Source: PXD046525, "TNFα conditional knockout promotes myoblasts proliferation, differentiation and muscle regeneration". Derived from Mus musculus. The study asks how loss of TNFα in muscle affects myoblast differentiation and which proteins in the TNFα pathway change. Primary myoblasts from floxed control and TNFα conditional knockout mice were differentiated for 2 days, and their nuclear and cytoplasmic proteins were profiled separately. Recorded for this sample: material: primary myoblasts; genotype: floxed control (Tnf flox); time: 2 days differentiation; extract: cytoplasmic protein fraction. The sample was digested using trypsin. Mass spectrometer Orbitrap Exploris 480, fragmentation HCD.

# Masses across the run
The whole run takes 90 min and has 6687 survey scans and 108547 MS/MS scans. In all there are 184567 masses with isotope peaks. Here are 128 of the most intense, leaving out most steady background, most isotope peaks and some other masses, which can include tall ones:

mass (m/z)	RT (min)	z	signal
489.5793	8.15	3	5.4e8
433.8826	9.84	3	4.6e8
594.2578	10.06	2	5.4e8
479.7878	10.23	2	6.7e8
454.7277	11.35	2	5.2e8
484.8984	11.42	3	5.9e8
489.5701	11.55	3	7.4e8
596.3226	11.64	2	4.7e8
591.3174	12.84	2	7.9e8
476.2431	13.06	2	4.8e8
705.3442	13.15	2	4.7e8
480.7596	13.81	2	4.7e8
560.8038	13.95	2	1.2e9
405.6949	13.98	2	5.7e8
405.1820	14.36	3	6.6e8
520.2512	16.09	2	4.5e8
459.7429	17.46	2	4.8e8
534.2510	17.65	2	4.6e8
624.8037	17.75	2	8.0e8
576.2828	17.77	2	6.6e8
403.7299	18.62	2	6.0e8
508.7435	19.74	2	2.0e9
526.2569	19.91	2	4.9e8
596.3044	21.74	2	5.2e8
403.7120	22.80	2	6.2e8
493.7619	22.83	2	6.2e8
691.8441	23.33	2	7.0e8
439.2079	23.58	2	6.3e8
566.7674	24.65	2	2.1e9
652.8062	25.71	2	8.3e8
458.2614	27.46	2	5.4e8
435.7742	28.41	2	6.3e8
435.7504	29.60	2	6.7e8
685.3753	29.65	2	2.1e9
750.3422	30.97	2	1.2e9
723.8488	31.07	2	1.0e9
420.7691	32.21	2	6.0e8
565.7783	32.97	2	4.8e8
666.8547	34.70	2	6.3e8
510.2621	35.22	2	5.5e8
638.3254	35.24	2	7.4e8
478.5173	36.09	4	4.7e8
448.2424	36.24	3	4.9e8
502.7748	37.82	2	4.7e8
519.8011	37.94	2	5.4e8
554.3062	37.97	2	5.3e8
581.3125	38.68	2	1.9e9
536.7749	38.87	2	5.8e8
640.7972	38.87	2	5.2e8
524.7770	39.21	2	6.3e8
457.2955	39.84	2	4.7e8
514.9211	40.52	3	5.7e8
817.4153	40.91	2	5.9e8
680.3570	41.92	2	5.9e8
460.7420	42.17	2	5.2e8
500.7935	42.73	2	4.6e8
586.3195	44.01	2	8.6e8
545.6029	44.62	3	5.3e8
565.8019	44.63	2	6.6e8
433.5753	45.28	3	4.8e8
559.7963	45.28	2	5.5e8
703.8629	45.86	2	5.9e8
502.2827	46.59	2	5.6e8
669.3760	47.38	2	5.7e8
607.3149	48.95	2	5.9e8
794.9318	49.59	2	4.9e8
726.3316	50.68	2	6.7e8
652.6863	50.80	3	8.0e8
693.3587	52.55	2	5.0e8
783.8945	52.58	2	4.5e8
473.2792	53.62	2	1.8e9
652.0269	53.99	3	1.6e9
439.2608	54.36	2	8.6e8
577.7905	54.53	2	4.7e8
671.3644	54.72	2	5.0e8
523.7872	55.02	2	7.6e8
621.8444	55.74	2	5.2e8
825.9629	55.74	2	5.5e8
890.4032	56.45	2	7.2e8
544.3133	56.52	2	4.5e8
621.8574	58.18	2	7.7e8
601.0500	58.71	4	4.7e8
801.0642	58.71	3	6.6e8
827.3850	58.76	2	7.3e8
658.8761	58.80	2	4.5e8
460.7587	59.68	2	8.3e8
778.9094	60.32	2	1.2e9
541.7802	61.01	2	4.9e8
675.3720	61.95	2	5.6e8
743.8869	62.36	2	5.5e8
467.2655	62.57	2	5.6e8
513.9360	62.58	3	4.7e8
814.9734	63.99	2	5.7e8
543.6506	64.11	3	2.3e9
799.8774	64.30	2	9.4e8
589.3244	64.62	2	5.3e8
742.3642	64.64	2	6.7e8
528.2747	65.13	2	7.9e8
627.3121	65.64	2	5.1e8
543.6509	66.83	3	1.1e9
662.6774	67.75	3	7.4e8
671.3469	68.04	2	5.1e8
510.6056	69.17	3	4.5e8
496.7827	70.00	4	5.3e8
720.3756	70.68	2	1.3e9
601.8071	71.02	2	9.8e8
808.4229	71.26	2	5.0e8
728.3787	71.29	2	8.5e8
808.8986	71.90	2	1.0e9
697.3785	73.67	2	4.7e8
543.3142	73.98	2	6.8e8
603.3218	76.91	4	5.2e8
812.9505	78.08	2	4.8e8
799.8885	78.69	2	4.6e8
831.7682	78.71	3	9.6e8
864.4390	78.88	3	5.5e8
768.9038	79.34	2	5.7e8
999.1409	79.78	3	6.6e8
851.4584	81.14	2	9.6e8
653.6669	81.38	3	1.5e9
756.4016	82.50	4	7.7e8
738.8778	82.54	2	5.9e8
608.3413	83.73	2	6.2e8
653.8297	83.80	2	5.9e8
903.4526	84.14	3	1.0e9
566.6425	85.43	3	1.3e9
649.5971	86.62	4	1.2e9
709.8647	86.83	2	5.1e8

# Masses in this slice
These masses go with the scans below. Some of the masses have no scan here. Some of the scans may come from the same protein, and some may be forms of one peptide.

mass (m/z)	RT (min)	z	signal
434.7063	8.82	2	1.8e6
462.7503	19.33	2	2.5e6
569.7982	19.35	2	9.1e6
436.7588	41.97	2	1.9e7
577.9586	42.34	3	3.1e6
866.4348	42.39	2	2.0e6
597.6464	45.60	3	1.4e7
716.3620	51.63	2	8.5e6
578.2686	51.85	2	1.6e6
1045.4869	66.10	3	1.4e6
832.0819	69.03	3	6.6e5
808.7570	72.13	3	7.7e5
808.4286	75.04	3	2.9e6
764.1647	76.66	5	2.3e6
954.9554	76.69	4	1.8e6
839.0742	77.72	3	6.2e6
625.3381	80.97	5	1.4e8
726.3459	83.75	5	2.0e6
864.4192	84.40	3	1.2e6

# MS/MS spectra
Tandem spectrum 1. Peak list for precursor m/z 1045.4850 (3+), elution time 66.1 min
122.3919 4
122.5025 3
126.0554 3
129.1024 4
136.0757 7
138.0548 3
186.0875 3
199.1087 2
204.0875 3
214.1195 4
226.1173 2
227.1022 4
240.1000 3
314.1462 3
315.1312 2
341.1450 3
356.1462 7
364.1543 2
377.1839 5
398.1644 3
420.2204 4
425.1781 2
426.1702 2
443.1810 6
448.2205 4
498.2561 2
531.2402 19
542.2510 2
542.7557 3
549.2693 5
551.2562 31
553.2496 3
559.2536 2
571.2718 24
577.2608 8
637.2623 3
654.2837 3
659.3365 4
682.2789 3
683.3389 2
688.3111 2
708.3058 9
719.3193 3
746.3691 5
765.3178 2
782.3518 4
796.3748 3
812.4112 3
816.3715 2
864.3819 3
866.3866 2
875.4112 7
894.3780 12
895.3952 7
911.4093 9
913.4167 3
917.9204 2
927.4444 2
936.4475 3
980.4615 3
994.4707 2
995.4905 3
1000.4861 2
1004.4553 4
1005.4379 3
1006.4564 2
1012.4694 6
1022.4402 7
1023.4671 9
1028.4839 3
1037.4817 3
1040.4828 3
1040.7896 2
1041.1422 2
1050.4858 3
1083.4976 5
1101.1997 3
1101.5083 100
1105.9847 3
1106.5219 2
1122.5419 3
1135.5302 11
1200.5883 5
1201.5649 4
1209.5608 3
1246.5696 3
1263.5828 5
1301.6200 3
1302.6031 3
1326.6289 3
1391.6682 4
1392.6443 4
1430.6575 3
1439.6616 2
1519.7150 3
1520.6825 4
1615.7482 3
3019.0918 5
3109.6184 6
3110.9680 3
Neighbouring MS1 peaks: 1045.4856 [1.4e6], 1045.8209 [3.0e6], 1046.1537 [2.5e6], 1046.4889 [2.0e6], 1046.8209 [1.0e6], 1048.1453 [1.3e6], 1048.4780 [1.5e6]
Peak assignments:
531.2402 y5+
659.3365 y6+ +K
746.3691 y7+ +S
875.4112 y8+ +E
1004.4553 y9+ +E
1101.5083 y10+ +P
551.2562 y10++
1200.5883 y11+ +V
1301.6200 y12+ +T
1430.6575 y13+ +E
1615.7482 y15+ +GQ
936.4475 y17++ +QQ
214.1195 b3+ +GGV
377.1839 b4+ +Y
448.2205 b5+ +A
577.2608 b6+ +E
708.3058 b7+ +M
894.3780 b8+ +W
1022.4402 b9+ +Q
1135.5302 b10+ +L
1263.5828 b11+ +Q
1391.6682 b12+ +Q
1519.7150 b13+ +Q
1302.6031 b23++
1083.4976 y10-H2O+
542.2510 y10-H2O++
927.4444 y17-H2O++
559.2536 b6-H2O+
1246.5696 b11-NH3+
549.2693 a6+
866.3866 a8+
186.0875 internal QG
199.1087 internal PE-CO
226.1173 internal PQ
227.1022 internal PE
314.1462 internal QQG
315.1312 internal GQE
341.1450 internal PQD
356.1462 internal PEE
443.1810 internal PEES
571.2718 internal PEESK
136.0757 imm. Y
542.7557 y10-H2O++ M+1
Likeliest peptide: GGVYAEMWQLQQQGQETVPEESKPQDTA (prob. 0.99)
Source protein: ATP-binding cassette sub-family B member 6 (Abcb6, Q9DC29)

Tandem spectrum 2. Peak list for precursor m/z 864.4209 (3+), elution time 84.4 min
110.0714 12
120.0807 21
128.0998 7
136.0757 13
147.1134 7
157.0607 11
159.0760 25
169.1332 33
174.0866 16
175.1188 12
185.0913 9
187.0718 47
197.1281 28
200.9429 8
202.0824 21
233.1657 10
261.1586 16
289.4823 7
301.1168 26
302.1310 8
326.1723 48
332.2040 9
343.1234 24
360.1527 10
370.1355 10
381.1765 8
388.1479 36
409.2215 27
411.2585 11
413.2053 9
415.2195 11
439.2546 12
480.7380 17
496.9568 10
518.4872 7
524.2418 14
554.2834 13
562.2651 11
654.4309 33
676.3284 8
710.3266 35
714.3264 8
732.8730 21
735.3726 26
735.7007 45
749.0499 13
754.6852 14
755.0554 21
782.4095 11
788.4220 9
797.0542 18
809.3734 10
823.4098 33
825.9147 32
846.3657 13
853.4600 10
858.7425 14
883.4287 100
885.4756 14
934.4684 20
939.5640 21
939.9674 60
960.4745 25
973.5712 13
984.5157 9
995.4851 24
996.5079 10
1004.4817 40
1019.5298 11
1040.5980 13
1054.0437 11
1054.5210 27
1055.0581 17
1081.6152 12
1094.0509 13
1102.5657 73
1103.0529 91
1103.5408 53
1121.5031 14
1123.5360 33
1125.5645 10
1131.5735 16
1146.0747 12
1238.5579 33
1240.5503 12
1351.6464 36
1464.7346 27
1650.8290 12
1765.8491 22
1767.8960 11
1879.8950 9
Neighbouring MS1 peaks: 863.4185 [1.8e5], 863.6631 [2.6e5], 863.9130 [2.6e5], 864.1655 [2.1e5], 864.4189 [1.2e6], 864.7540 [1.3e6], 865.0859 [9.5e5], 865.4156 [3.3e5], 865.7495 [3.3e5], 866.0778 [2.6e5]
Peak assignments:
175.1188 y1+ +R
409.2215 y3+ +YA
524.2418 y4+ +D
710.3266 y5+ +W
823.4098 y6+ +L
960.4745 y7+ +H
480.7380 y7++
1123.5360 y8+ +Y
562.2651 y8++
1238.5579 y9+ +D
1351.6464 y10+ +L
676.3284 y10++
1464.7346 y11+ +L
732.8730 y11++
782.4095 y12++ +V
1650.8290 y13+ +S
825.9147 y13++
1765.8491 y14+ +N[Deamidated]
883.4287 y14++
939.9674 y15++ +I
1004.4817 y16++ +E
1054.0437 y17++ +V
1102.5657 y18++ +P
1146.0747 y19++ +S
187.0718 b2+ +GE
301.1168 b3+ +N
388.1479 b4+ +S
995.4851 y16-H2O++
1094.0509 y18-NH3++
370.1355 b4-H2O+
809.3734 b8-NH3+
159.0760 a2+
360.1527 a4+
858.7425 p-NH3+++
169.1332 internal PV-CO
174.0866 internal NS-CO
185.0913 internal SP
197.1281 internal PV
202.0824 internal NS
326.1723 internal PVE
413.2053 internal SPVE
415.2195 internal IN[Deamidated]SV
439.2546 internal PVEI
554.2834 internal PVEIN[Deamidated]
110.0714 imm. H
136.0757 imm. Y
Likeliest peptide: GENSPVEIN[Deamidated]SVLLDYHLWDYAR (prob. 0.99)
Source protein: Queuosine 5'-phosphate N-glycosylase/hydrolase (QNG1, G3X8U3)

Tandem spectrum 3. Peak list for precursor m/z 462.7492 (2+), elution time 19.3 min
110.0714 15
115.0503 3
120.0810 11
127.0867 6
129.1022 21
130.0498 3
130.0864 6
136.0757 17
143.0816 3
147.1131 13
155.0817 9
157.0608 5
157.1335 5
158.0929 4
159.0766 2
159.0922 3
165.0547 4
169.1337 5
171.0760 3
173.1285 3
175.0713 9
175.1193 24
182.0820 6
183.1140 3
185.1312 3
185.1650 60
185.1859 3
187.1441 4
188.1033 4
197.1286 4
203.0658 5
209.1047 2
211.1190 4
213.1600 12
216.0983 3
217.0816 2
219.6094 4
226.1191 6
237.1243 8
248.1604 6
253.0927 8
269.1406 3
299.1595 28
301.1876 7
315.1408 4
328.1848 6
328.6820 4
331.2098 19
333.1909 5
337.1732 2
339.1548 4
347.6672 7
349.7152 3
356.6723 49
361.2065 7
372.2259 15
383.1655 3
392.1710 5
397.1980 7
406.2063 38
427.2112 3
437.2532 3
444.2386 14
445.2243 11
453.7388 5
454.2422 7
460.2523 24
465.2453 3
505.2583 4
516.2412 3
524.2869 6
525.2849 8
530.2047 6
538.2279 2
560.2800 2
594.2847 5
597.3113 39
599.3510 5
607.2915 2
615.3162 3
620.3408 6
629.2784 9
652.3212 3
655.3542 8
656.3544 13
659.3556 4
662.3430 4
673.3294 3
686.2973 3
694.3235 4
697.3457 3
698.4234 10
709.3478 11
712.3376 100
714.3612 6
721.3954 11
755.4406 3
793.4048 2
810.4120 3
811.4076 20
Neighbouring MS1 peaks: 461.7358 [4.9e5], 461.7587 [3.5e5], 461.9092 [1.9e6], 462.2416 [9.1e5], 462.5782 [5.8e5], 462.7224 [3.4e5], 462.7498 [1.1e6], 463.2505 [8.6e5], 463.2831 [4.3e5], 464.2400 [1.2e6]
Peak assignments:
175.1193 y1+ +R
331.2098 y3+ +GV
460.2523 y4+ +E
597.3113 y5+ +H
299.1595 y5++
712.3376 y6+ +D
356.6723 y6++
811.4076 y7+ +V
406.2063 y7++
213.1600 b2+ +LV
328.1848 b3+ +D
465.2453 b4+ +H
594.2847 b5+ +E
158.0929 y1-NH3+
694.3235 y6-H2O+
347.6672 y6-H2O++
397.1980 y7-H2O++
185.1650 a2+
437.2532 a4+
453.7388 p-H2O++
253.0927 internal DH
110.0714 imm. H
Likeliest peptide: LVDHEGVR (prob. 0.99)
Source protein: Queuosine 5'-phosphate N-glycosylase/hydrolase (QNG1, G3X8U3)

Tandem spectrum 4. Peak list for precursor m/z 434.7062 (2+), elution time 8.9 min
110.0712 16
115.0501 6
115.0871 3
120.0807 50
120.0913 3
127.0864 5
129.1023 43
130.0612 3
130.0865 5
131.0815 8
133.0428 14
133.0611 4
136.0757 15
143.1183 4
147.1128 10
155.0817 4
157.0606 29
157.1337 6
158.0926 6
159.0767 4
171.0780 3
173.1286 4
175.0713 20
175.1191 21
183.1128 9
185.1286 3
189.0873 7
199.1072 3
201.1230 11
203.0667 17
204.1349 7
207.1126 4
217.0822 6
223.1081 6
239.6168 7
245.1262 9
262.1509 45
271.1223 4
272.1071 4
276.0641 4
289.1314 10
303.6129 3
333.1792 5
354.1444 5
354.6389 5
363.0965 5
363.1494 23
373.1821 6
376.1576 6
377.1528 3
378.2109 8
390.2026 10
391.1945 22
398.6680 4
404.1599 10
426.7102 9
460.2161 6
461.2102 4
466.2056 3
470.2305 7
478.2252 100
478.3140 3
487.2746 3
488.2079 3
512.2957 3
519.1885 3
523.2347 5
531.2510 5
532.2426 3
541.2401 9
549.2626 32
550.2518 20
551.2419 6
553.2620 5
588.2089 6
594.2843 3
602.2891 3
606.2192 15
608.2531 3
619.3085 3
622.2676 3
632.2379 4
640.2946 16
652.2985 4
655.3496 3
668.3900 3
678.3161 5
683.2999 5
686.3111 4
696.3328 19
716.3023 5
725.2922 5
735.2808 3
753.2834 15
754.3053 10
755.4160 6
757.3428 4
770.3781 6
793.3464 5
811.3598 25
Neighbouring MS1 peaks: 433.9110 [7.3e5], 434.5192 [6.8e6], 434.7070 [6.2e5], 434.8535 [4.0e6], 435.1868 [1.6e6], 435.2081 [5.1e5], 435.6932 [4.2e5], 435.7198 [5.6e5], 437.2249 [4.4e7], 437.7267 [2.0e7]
Peak assignments:
147.1128 y1+ +K
204.1349 y2+ +G
333.1792 y3+ +E
390.2026 y4+ +G
553.2620 y5+ +Y
640.2946 y6+ +S
129.1023 y1-H2O+
130.0865 y1-NH3+
461.2102 b4-H2O+
201.1230 a2+
136.0757 imm. Y
Likeliest peptide: EVSYGEGK (prob. 0.90)
Source protein: Ras-related protein Rap-2b (Rap2b, P61226)
Probable co-eluting peptide: SDC[Carbamidomethyl]KDFASESR, charge 3, m/z 434.52; its peaks: y1+ 175.1191, b2+ 203.0667, y2+ 262.1509, b3+ 363.0965, y3+ 391.1945, y4+ 478.2252, y5+ 549.2626, b5+ 606.2192, y6+ 696.3328, b6+ 753.2834, y7+ 811.3598

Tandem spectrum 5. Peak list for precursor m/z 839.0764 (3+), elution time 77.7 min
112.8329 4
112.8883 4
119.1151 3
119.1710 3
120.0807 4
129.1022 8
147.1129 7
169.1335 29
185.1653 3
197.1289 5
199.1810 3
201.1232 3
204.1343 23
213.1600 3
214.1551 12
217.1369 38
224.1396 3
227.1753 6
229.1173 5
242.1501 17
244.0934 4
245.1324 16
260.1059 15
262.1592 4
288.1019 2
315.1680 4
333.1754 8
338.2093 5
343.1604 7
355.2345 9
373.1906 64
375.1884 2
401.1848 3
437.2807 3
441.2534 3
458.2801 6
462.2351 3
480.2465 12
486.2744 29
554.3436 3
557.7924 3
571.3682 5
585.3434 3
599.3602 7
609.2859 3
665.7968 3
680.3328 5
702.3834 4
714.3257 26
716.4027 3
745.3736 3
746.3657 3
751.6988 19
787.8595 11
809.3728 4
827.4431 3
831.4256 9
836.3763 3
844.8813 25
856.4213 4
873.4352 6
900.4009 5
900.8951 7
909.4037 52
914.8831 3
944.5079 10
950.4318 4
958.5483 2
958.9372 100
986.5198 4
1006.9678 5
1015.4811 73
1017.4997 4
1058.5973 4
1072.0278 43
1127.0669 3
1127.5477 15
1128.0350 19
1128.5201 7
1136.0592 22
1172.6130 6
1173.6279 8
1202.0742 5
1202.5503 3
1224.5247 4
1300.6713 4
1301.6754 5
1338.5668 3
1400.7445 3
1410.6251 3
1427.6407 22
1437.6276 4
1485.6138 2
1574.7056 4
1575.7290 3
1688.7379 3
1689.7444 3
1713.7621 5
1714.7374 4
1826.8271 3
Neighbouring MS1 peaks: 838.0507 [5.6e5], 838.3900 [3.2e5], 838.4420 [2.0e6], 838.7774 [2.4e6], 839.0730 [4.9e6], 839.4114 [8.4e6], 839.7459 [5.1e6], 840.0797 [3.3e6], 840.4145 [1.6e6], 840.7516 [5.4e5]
Peak assignments:
147.1129 y1+ +K
204.1343 y2+ +G
333.1754 y3+ +E
480.2465 y4+ +F
609.2859 y5+ +E
680.3328 y6+ +A
809.3728 y7+ +E
665.7968 y11++
1427.6407 y12+ +P
714.3257 y12++
1574.7056 y13+ +F
787.8595 y13++
1688.7379 y14+ +N
844.8813 y14++
909.4037 y15++ +E
958.9372 y16++ +V
1015.4811 y17++ +I
1072.0278 y18++ +L
1136.0592 y19++ +Q
245.1324 b2+ +LM
373.1906 b3+ +Q
486.2744 b4+ +L
599.3602 b5+ +I
129.1022 y1-H2O+
315.1680 y3-H2O+
462.2351 y4-H2O+
1410.6251 y12-NH3+
836.3763 y14-NH3++
900.4009 y15-H2O++
900.8951 y15-NH3++
950.4318 y16-NH3++
1006.9678 y17-NH3++
1127.5477 y19-NH3++
217.1369 a2+
458.2801 a4+
571.3682 a5+
185.1653 internal IV-CO
199.1810 internal LI-CO
201.1232 internal VE-CO
213.1600 internal IV
214.1551 internal QL-CO
227.1753 internal LI
229.1173 internal VE
242.1501 internal QL
244.0934 internal EN
260.1059 internal MQ
343.1604 internal VEN
355.2345 internal QLI
120.0807 imm. F
1689.7444 y14+ M+1
Likeliest peptide: LMQLIVENFPSYRDEAEFEGK (prob. 0.99)
Source protein: Queuosine 5'-phosphate N-glycosylase/hydrolase (QNG1, G3X8U3)

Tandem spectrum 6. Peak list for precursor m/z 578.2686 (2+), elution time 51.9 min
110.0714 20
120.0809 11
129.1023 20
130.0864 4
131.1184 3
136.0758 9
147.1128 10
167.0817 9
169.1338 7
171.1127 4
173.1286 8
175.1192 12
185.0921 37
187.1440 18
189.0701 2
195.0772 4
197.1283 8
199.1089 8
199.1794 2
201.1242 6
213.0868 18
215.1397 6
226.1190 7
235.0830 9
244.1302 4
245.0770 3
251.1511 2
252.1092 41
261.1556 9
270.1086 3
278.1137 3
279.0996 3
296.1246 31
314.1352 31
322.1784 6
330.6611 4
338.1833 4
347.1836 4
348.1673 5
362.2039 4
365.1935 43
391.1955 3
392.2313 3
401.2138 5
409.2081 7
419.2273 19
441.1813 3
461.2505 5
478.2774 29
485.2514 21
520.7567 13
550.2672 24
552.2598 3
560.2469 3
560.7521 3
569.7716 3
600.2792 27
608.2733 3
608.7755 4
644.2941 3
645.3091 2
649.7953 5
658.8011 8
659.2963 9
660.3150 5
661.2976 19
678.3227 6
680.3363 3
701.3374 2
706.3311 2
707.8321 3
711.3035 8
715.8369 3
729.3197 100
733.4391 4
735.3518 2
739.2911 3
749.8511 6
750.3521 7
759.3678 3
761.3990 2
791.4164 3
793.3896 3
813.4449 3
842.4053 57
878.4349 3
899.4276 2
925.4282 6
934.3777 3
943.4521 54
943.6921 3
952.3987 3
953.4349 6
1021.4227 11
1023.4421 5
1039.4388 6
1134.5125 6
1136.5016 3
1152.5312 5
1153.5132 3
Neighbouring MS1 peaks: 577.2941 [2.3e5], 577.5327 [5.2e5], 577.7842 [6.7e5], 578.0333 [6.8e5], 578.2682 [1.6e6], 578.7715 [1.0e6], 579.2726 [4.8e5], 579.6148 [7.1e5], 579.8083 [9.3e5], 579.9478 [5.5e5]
Peak assignments:
175.1192 y1+ +R
338.1833 y2+ +Y
485.2514 y3+ +F
600.2792 y4+ +D
729.3197 y5+ +E
842.4053 y6+ +I
943.4521 y7+ +T
520.7567 y8++ +P
213.0868 b2+ +DP
314.1352 b3+ +T
195.0772 b2-H2O+
296.1246 b3-H2O+
409.2081 b4-H2O+
185.0921 a2+
171.1127 internal PT-CO
187.1440 internal TI-CO
197.1283 internal TI-H2O
199.1089 internal PT
215.1397 internal TI
245.0770 internal ED
120.0809 imm. F
136.0758 imm. Y
Likeliest peptide: DPTIEDFYR (prob. 0.99)
Source protein: Ras-related protein Rap-2b (Rap2b, P61226) (or a close relative)

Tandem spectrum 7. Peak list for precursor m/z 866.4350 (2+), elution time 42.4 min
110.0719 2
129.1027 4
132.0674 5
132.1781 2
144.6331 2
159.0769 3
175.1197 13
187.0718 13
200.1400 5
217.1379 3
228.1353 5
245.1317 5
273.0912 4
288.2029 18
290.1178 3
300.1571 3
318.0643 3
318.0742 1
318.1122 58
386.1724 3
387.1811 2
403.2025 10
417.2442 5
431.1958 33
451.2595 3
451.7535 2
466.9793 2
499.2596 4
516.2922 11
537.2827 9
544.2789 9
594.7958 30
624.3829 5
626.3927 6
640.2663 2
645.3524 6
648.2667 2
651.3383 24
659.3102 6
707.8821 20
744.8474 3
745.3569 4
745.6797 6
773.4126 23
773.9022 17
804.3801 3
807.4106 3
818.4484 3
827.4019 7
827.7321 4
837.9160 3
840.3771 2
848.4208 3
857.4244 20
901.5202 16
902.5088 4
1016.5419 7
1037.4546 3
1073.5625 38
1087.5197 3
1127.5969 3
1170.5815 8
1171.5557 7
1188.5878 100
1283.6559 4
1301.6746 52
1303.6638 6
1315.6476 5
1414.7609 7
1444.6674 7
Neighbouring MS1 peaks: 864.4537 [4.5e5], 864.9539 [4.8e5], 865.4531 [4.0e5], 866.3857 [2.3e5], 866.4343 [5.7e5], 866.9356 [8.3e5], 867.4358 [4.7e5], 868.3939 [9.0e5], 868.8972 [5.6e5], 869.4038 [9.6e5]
Peak assignments:
175.1197 y1+ +R
288.2029 y2+ +I
417.2442 y3+ +E
645.3524 y5+ +EV
773.4126 y6+ +Q
901.5202 y7+ +K
451.2595 y7++
1016.5419 y8+ +D
1073.5625 y9+ +G
537.2827 y9++
1188.5878 y10+ +N[Deamidated]
594.7958 y10++
1301.6746 y11+ +L
651.3383 y11++
1414.7609 y12+ +L
707.8821 y12++
837.9160 y14++ +EM
187.0718 b2+ +GE
318.1122 b3+ +M
431.1958 b4+ +L
544.2789 b5+ +L
659.3102 b6+ +N[Deamidated]
1087.5197 b10+
1444.6674 b13+ +EVE
1170.5815 y10-H2O+
1171.5557 y10-NH3+
1283.6559 y11-H2O+
159.0769 a2+
290.1178 a3+
403.2025 a4+
857.4244 p-H2O++
217.1379 internal ML-CO
245.1317 internal ML
Likeliest peptide: GEMLLN[Deamidated]GDKQEVEIR (prob. 0.99)
Source protein: Queuosine 5'-phosphate N-glycosylase/hydrolase (QNG1, G3X8U3)

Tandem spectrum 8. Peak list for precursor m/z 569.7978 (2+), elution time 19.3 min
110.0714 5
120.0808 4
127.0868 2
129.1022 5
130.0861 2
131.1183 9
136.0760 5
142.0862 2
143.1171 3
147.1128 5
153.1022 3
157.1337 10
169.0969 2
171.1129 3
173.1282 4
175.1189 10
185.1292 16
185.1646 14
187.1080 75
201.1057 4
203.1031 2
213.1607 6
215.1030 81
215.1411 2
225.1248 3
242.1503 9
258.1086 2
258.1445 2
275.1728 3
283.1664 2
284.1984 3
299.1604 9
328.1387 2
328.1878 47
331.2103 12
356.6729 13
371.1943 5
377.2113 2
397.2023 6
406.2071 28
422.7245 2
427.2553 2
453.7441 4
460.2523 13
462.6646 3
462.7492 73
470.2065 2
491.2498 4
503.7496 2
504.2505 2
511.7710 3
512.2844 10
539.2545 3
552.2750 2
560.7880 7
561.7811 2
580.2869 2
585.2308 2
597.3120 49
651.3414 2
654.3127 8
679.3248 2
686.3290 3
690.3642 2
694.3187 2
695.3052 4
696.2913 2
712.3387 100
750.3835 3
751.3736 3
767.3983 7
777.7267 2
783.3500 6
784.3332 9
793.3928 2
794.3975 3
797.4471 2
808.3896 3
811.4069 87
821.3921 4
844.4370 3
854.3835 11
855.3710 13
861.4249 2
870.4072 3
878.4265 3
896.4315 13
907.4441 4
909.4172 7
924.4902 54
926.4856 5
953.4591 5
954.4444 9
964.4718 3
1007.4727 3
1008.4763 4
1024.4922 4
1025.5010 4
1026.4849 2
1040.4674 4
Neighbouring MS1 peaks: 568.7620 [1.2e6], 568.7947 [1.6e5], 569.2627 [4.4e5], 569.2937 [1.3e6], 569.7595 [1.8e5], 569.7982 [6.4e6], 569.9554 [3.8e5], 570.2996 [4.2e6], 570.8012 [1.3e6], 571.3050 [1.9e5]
Against scan 3, the neutral mass is about 214.10 Da heavier. The two peak together, so the shorter may have broken off the longer in the ion source. Recurring here: that scan's y3+, y4+, y5+, y5++, y6+, y6++, y7+ and y7++. Shifted by that mass: that scan's b2+ to 427.2553 (b4+ here), b5+ to 808.3896 (b7+ here).
Peak assignments:
175.1189 y1+ +R
331.2103 y3+ +GV
460.2523 y4+ +E
597.3120 y5+ +H
299.1604 y5++
712.3387 y6+ +D
356.6729 y6++
811.4069 y7+ +V
406.2071 y7++
924.4902 y8+ +L
462.7492 y8++
512.2844 y9++ +V
215.1030 b2+ +DV
328.1878 b3+ +L
427.2553 b4+ +V
808.3896 b7+ +DHE
964.4718 b9+ +GV
580.2869 y5-NH3+
695.3052 y6-NH3+
793.3928 y7-H2O+
397.2023 y7-H2O++
453.7441 y8-H2O++
187.1080 a2+
560.7880 p-H2O++
185.1646 internal VL-CO
213.1607 internal VL
110.0714 imm. H
Likeliest peptide: DVLVDHEGVR (prob. 0.99)
Source protein: Queuosine 5'-phosphate N-glycosylase/hydrolase (QNG1, G3X8U3)

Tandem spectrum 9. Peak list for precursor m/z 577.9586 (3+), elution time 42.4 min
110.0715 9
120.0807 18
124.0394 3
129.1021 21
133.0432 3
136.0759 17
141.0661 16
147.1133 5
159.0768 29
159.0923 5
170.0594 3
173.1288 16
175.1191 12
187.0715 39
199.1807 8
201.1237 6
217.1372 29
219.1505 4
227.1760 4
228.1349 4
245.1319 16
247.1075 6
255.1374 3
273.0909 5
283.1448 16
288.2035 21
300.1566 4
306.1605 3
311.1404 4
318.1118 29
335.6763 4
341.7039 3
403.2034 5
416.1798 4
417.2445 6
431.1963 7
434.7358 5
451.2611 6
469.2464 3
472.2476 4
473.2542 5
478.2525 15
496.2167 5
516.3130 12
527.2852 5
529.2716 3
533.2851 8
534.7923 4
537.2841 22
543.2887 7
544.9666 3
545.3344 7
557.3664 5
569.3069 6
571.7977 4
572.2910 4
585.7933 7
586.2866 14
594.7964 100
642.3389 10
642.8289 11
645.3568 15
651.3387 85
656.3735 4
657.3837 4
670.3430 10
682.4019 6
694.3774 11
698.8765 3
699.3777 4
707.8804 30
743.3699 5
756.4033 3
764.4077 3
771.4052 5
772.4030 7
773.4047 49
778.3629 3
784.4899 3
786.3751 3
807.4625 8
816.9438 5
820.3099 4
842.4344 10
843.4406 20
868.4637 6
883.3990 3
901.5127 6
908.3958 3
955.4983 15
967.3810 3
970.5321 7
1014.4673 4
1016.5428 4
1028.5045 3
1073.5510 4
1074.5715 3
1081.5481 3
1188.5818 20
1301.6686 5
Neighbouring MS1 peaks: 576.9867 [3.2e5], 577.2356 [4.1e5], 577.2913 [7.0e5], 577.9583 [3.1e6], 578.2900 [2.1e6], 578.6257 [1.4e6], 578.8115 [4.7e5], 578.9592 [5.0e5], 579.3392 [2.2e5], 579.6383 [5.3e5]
The same neutral mass as scan 7, in a different charge state and at about the same time. Recurring here: scan 7's y8+, y9+, y9++, y10+, y10++, y11+, y11++ and y12++.
Peak assignments:
175.1191 y1+ +R
288.2035 y2+ +I
417.2445 y3+ +E
516.3130 y4+ +V
645.3568 y5+ +E
901.5127 y7+ +KQ
451.2611 y7++
1016.5428 y8+ +D
1073.5510 y9+ +G
537.2841 y9++
1188.5818 y10+ +N[Deamidated]
594.7964 y10++
1301.6686 y11+ +L
651.3387 y11++
707.8804 y12++ +L
187.0715 b2+ +GE
318.1118 b3+ +M
431.1963 b4+ +L
585.7933 y10-H2O++
586.2866 y10-NH3++
642.3389 y11-H2O++
642.8289 y11-NH3++
698.8765 y12-H2O++
159.0768 a2+
403.2034 a4+
199.1807 internal LL-CO
217.1372 internal ML-CO
227.1760 internal LL
245.1319 internal ML
416.1798 internal N[Deamidated]GDK
699.3777 y12-H2O++ M+1
Likeliest peptide: GEMLLN[Deamidated]GDKQEVEIR (prob. 0.99)
Source protein: Queuosine 5'-phosphate N-glycosylase/hydrolase (QNG1, G3X8U3)

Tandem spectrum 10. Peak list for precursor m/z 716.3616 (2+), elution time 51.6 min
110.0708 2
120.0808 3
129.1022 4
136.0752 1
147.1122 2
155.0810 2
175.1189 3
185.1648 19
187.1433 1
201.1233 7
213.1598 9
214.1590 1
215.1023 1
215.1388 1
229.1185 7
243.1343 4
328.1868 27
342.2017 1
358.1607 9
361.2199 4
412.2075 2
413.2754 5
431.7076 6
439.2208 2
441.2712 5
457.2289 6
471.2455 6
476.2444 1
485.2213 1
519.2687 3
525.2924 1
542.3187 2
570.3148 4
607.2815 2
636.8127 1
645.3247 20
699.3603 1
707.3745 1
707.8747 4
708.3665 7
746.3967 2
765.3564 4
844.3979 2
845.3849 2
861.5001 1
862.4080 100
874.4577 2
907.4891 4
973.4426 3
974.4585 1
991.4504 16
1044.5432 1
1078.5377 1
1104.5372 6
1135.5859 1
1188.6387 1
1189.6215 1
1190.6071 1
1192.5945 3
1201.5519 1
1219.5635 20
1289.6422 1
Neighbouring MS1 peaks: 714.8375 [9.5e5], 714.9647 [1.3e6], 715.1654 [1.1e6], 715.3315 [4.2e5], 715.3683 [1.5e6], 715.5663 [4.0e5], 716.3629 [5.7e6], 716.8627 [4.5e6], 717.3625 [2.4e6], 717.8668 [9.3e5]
Peak assignments:
175.1189 y1+ +R
519.2687 y4+ +AC[Carbamidomethyl]L
746.3967 y6+ +NI
874.4577 y7+ +Q
1078.5377 y9+ +GF
1192.5945 y11+ +GG
1289.6422 y12+ +P
645.3247 y12++
636.8127 y12-NH3++
120.0808 imm. F
Likeliest peptide: AAPGGGFQNIAC[Carbamidomethyl]LR (prob. 0.90)
Source protein: tRNA (guanine-N(7)-)-methyltransferase (Mettl1, Q9Z120)

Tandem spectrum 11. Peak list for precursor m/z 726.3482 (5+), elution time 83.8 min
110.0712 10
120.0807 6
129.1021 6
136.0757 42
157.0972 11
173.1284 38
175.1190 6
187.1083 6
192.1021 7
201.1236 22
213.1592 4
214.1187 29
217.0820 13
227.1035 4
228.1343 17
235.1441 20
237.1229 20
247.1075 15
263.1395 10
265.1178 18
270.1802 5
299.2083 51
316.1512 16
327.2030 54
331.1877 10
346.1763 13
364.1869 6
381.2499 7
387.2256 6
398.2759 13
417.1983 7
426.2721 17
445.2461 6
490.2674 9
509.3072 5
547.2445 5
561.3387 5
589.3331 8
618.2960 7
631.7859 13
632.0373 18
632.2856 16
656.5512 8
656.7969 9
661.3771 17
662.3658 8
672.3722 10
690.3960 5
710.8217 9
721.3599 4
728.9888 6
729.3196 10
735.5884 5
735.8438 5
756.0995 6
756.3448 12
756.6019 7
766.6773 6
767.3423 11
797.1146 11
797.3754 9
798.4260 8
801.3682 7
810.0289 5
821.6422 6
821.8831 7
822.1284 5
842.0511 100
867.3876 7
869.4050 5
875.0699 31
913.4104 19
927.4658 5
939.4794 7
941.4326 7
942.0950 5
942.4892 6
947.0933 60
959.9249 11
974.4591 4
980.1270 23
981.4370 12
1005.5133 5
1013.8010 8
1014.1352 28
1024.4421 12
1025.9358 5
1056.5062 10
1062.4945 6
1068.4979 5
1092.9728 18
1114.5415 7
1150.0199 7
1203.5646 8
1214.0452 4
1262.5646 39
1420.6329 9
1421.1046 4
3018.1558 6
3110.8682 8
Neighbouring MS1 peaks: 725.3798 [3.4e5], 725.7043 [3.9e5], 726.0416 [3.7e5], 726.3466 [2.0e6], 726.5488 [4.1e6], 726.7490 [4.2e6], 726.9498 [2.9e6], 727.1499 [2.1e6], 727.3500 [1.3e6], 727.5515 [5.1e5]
Peak assignments:
175.1190 y1+ +R
661.3771 y5+
331.1877 y5++
798.4260 y6+ +H
927.4658 y7+ +E
1056.5062 y8+ +E
1203.5646 y9+ +F
801.3682 y12++ +C[Carbamidomethyl]TH
959.9249 y14++ +WM
1024.4421 y15++ +E
1092.9728 y16++ +H
728.9888 y16+++
766.6773 y17+++ +L
1214.0452 y18++ +E
1262.5646 y19++ +P
842.0511 y19+++
875.0699 y20+++ +V
913.4104 y21+++ +D
947.0933 y22+++ +T
980.1270 y23+++ +V
1013.8010 y24+++ +T
157.0972 b2+ +VG
214.1187 b3+ +G
327.2030 b4+ +L
426.2721 b5+ +V
589.3331 b6+ +Y
1005.5133 b10+
672.3722 b7-H2O+
939.4794 b17-H2O++
129.1021 a2+
299.2083 a4+
398.2759 a5+
561.3387 a6+
173.1284 internal TV-CO
201.1236 internal TV
213.1592 internal LV
217.0820 internal TD
227.1035 internal PE
228.1343 internal GGL
235.1441 internal VY-CO
237.1229 internal YT-CO
247.1075 internal YT-H2O
263.1395 internal VY
265.1178 internal YT
270.1802 internal GLV
316.1512 internal VTD
346.1763 internal VYT-H2O
364.1869 internal VYT
417.1983 internal TVTD
110.0712 imm. H
120.0807 imm. F
136.0757 imm. Y
729.3196 y16+++ M+1
1014.1352 y24+++ M+1
Likeliest peptide: VGGLVYTVTDVPELHEWMC[Carbamidomethyl]THFEEHPLFER (prob. 0.99)
Source protein: tRNA (guanine-N(7)-)-methyltransferase (Mettl1, Q9Z120)

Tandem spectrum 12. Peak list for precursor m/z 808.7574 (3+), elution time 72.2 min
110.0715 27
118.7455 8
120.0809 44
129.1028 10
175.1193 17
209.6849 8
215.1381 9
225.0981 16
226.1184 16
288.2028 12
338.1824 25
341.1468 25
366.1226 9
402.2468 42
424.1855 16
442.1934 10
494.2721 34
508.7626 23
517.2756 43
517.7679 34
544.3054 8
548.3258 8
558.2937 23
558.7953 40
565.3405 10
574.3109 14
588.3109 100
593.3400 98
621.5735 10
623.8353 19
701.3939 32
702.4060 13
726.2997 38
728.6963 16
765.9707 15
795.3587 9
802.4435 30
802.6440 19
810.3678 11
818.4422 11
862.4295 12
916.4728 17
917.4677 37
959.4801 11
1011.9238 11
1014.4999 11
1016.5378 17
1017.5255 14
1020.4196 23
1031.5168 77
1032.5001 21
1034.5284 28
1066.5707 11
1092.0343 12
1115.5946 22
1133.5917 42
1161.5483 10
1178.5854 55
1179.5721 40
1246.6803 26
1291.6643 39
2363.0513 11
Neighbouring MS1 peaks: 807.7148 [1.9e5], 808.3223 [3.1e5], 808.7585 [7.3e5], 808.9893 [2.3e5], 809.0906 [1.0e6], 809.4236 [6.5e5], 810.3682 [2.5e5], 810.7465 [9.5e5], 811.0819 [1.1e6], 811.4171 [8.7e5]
Peak assignments:
175.1193 y1+ +R
288.2028 y2+ +I
402.2468 y3+ +N
517.2756 y4+ +N[Deamidated]
588.3109 y5+ +A
701.3939 y6+ +I
802.4435 y7+ +T
917.4677 y8+ +D
1031.5168 y9+ +N
1178.5854 y10+ +F
1291.6643 y11+ +L
916.4728 y16++
225.0981 b2+ +SH
338.1824 b3+ +I
494.2721 b5+ +GV
593.3400 b6+ +V
1034.5284 b10+
517.7679 b10++
1133.5917 b11+ +V
1246.6803 b12+ +L
862.4295 b16++
1161.5483 y10-NH3+
508.7626 b10-H2O++
1115.5946 b11-H2O+
558.2937 b11-H2O++
215.1381 internal TI
226.1184 internal PQ
341.1468 internal PQD
442.1934 internal PQDT
110.0715 imm. H
120.0809 imm. F
Likeliest peptide: SHIGVVPQDTVLFNDTIAN[Deamidated]NIR (prob. 0.90); else SHIGVVPQDTVLFNDTIANN[Deamidated]IR (prob. 0.10)
Source protein: ATP-binding cassette sub-family B member 6 (Abcb6, Q9DC29)

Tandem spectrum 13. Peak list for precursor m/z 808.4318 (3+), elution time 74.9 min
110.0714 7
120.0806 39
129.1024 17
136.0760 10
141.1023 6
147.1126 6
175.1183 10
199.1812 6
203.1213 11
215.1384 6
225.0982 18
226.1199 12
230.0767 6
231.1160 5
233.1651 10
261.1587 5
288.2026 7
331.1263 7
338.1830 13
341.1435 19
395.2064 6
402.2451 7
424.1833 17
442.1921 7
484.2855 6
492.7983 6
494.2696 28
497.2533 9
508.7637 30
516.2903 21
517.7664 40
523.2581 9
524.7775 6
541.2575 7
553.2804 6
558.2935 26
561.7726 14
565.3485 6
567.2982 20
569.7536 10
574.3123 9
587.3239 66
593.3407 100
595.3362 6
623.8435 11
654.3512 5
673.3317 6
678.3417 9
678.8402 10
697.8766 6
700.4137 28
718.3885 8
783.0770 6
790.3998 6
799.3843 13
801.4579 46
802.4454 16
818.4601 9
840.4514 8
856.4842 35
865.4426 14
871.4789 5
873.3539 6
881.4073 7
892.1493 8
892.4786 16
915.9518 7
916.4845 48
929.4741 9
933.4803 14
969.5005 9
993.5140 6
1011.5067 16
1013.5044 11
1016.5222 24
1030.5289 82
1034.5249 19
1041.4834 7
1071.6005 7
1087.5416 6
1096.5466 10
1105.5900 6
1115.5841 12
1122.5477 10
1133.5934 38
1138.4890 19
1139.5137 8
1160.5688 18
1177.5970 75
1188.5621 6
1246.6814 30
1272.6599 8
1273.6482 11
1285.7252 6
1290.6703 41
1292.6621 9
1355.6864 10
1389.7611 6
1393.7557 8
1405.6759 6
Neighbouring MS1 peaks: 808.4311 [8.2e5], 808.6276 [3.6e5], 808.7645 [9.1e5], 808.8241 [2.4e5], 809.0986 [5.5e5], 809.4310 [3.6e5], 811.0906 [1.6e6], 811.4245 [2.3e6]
Against scan 12, the neutral mass is about 0.98 Da lighter. Shared peaks include scan 12's b6+, b10+, b10++, b11+, b12+, y1+, y2+ and y3+. Shifted by that mass: that scan's y4+ to 516.2903, y5+ to 587.3239, y6+ to 700.4137, y7+ to 801.4579, y8+ to 916.4845.
Peak assignments:
175.1183 y1+ +R
288.2026 y2+ +I
402.2451 y3+ +N
516.2903 y4+ +N
587.3239 y5+ +A
700.4137 y6+ +I
801.4579 y7+ +T
916.4845 y8+ +D
1030.5289 y9+ +N
1177.5970 y10+ +F
1290.6703 y11+ +L
1389.7611 y12+ +V
225.0982 b2+ +SH
338.1830 b3+ +I
395.2064 b4+ +G
494.2696 b5+ +V
593.3407 b6+ +V
818.4601 b8+ +PQ
933.4803 b9+ +D
1034.5249 b10+ +T
517.7664 b10++
1133.5934 b11+ +V
567.2982 b11++
1246.6814 b12+ +L
623.8435 b12++
1393.7557 b13+ +F
1011.5067 b19++
1013.5044 y9-NH3+
1160.5688 y10-NH3+
1272.6599 y11-H2O+
1273.6482 y11-NH3+
1016.5222 b10-H2O+
508.7637 b10-H2O++
1115.5841 b11-H2O+
558.2935 b11-H2O++
565.3485 a6+
215.1384 internal TI
226.1199 internal PQ
230.0767 internal ND
233.1651 internal LF-CO
261.1587 internal LF
331.1263 internal NDT
341.1435 internal PQD
442.1921 internal PQDT
110.0714 imm. H
120.0806 imm. F
Likeliest peptide: SHIGVVPQDTVLFNDTIANNIR (prob. 0.99)
Source protein: ATP-binding cassette sub-family B member 6 (Abcb6, Q9DC29)

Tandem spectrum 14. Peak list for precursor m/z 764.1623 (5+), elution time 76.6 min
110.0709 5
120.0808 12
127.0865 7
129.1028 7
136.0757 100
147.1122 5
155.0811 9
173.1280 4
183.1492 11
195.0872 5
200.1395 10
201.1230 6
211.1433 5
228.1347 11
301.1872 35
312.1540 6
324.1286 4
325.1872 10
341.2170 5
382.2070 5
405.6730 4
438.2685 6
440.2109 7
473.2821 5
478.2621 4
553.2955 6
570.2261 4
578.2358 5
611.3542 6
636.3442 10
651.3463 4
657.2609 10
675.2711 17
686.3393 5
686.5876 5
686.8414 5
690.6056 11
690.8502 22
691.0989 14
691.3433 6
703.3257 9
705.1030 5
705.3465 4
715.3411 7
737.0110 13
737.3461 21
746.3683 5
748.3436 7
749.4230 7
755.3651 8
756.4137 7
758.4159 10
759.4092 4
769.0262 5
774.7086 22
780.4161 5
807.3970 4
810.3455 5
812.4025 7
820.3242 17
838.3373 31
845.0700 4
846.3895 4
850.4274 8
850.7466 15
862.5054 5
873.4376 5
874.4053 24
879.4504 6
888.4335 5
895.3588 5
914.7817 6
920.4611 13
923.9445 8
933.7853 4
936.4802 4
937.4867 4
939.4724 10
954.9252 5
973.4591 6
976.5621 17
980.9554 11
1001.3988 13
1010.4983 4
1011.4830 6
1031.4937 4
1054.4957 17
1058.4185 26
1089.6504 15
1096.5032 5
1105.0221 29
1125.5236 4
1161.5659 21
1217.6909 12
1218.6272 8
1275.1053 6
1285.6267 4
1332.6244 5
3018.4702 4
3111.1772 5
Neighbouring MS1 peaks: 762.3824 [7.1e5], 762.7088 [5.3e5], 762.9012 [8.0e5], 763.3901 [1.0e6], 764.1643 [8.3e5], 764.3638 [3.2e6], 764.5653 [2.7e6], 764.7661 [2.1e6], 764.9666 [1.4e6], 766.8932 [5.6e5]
Peak assignments:
147.1122 y1+ +K
301.1872 y3+ +PG
611.3542 y6+ +PNV
758.4159 y7+ +F
873.4376 y8+ +D
1010.4983 y9+ +H
874.4053 y15++
923.9445 y16++ +V
980.9554 y17++ +N
1054.4957 y18++ +F
703.3257 y18+++
1105.0221 y19++ +T
737.0110 y19+++
1161.5659 y20++ +L
774.7086 y20+++
812.4025 y21+++ +L
1275.1053 y22++ +N
850.4274 y22+++
920.4611 y24+++ +PL
939.4724 y25+++ +G
195.0872 b2+ +GH
324.1286 b3+ +E
675.2711 b6+ +TYS
838.3373 b7+ +Y
1001.3988 b8+ +Y
1058.4185 b9+ +G
578.2358 b10++ +P
748.3436 b13++ +LNL
129.1028 y1-H2O+
755.3651 y13-H2O++
1096.5032 y19-NH3++
570.2261 b5-H2O+
657.2609 b6-H2O+
820.3242 b7-H2O+
810.3455 a7+
127.0865 internal GP-CO
155.0811 internal GP
183.1492 internal PL-CO
200.1395 internal LN-CO
211.1433 internal PL
228.1347 internal LN
325.1872 internal PLN
341.2170 internal LNL
382.2070 internal GPLN
438.2685 internal PLNL
110.0709 imm. H
120.0808 imm. F
136.0757 imm. Y
737.3461 y19+++ M+1
Likeliest peptide: GHETYSYYGPLNLLTFNVGYHNEHHDFPNVPGK (prob. 0.99)
Source protein: Sphingolipid delta(4)-desaturase DES1 (Degs1, O09005)

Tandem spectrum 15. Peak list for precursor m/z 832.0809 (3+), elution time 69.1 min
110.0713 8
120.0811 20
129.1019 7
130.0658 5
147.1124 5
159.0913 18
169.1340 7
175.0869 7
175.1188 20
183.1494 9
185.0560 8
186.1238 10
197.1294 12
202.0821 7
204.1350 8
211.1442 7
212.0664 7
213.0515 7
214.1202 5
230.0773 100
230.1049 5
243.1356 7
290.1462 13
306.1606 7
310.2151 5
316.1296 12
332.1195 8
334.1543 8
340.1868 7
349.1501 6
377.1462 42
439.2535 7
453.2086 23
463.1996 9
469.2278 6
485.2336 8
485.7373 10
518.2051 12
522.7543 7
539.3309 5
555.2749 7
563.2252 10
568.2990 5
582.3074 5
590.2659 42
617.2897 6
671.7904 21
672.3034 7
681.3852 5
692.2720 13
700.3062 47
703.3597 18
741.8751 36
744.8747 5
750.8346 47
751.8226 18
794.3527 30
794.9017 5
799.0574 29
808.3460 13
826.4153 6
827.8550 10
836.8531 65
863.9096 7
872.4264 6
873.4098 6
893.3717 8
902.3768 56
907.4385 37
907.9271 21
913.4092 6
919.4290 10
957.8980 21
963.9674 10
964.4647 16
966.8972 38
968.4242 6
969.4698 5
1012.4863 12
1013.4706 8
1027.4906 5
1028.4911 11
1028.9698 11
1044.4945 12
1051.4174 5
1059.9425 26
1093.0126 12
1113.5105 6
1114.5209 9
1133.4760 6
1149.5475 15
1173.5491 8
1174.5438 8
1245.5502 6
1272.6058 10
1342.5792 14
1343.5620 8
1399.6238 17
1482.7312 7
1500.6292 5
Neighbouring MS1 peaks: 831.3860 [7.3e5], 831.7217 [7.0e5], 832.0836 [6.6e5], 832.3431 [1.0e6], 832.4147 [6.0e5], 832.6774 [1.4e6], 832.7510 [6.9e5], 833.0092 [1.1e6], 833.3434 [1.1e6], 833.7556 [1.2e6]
Peak assignments:
147.1124 y1+ +K
204.1350 y2+ +G
794.3527 y8+
907.4385 y9+ +L
1044.4945 y10+ +H
522.7543 y10++
1173.5491 y11+ +E
1272.6058 y12+ +V
1482.7312 y14+ +PI
741.8751 y14++
863.9096 y16++ +ED
963.9674 y18++ +LS
1028.4911 y19++ +E
1093.0126 y20++ +E
1149.5475 y21++ +L
799.0574 y22+++ +P
197.1294 b2+ +VP
310.2151 b3+ +L
439.2535 b4+ +E
568.2990 b5+ +E
681.3852 b6+ +L
1012.4863 b9+ +SED
1174.5438 b22++
129.1019 y1-H2O+
186.1238 y2-H2O+
169.1340 a2+
826.4153 p-NH3+++
340.1868 internal PLE
469.2278 internal PLEE
110.0713 imm. H
964.4647 y18++ M+1
Likeliest peptide: VPLEELSEDPIVEHLGSSTEEGK (prob. 0.99)
Source protein: tRNA (guanine-N(7)-)-methyltransferase (Mettl1, Q9Z120)

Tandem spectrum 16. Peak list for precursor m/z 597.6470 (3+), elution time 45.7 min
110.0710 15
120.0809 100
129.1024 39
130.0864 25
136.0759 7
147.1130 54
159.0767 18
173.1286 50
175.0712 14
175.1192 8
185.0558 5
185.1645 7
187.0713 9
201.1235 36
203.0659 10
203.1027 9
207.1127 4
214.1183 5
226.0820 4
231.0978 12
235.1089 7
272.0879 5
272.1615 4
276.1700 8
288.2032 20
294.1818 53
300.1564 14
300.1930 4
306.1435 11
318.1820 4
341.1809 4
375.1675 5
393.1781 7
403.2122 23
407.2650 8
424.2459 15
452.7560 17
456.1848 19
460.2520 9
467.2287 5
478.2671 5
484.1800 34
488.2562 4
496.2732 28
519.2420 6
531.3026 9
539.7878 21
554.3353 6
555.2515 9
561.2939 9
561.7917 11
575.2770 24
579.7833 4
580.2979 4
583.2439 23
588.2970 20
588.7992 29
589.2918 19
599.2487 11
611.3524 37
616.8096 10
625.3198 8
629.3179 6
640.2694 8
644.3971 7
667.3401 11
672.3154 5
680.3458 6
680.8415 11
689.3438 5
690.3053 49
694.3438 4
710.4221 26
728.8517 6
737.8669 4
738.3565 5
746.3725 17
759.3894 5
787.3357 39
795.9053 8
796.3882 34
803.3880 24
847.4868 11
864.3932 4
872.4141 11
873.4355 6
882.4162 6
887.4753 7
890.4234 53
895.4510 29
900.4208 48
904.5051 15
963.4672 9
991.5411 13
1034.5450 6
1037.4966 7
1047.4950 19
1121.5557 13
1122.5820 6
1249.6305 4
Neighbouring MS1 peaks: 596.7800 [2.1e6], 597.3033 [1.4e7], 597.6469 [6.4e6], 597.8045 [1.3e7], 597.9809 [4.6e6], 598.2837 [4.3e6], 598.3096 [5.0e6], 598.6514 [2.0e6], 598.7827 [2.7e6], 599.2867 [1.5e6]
Peak assignments:
175.1192 y1+ +R
403.2122 y3+ +PM
531.3026 y4+ +K
644.3971 y5+ +I
887.4753 y7+ +QD
1034.5450 y8+ +F
561.2939 y9++ +S
1249.6305 y10+ +Q
625.3198 y10++
689.3438 y11++ +Q
746.3725 y12++ +N
795.9053 y13++ +V
201.1235 b2+ +SL
300.1930 b3+ +V
616.8096 y10-NH3++
680.3458 y11-H2O++
680.8415 y11-NH3++
737.8669 y12-NH3++
173.1286 a2+
120.0809 imm. F
561.7917 y9++ M+1
Likeliest peptide: SLVNQQSFQDIKPMR (prob. 0.99)
Source protein: Ras-related protein Rap-2b (Rap2b, P61226) (or a close relative)

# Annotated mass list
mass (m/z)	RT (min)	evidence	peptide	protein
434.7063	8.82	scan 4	EVSYGEGK	Rap2b
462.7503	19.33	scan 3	LVDHEGVR	QNG1
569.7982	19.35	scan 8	DVLVDHEGVR	QNG1
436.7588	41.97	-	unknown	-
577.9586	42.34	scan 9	GEMLLN[Deamidated]GDKQEVEIR	QNG1
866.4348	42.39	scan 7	GEMLLN[Deamidated]GDKQEVEIR	QNG1
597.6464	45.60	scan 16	SLVNQQSFQDIKPMR	Rap2b (or a close relative)
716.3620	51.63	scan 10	AAPGGGFQNIAC[Carbamidomethyl]LR	Mettl1
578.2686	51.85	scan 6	DPTIEDFYR	Rap2b (or a close relative)
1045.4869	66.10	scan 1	GGVYAEMWQLQQQGQETVPEESKPQDTA	Abcb6
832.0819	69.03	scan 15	VPLEELSEDPIVEHLGSSTEEGK	Mettl1
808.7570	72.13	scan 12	SHIGVVPQDTVLFNDTIAN[Deamidated]NIR (site uncertain)	Abcb6
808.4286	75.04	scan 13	SHIGVVPQDTVLFNDTIANNIR	Abcb6
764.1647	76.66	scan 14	GHETYSYYGPLNLLTFNVGYHNEHHDFPNVPGK	Degs1
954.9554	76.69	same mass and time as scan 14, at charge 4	GHETYSYYGPLNLLTFNVGYHNEHHDFPNVPGK	Degs1
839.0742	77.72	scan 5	LMQLIVENFPSYRDEAEFEGK	QNG1
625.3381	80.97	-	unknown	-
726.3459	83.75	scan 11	VGGLVYTVTDVPELHEWMC[Carbamidomethyl]THFEEHPLFER	Mettl1
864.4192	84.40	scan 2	GENSPVEIN[Deamidated]SVLLDYHLWDYAR	QNG1

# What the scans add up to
- Scans 1, 12 and 13: 2 peptides of ATP-binding cassette sub-family B member 6 (Abcb6, Q9DC29). These scans cover residues 664-685 and 815-842 of its 842 residues.
- Scans 2, 3, 5, 7, 8 and 9: 5 peptides of Queuosine 5'-phosphate N-glycosylase/hydrolase (QNG1, G3X8U3). These scans cover residues 20-29, 179-199, 263-277 and 298-319 of its 338 residues.
- Scans 4, 6 and 16: 3 peptides of Ras-related protein Rap-2b (Rap2b, P61226). These scans cover residues 33-41, 83-97 and 125-132 of its 183 residues. 2 of the peptides could also come from a close relative.
- Scans 10, 11 and 15: 3 peptides of tRNA (guanine-N(7)-)-methyltransferase (Mettl1, Q9Z120). These scans cover residues 119-132 and 184-236 of its 268 residues.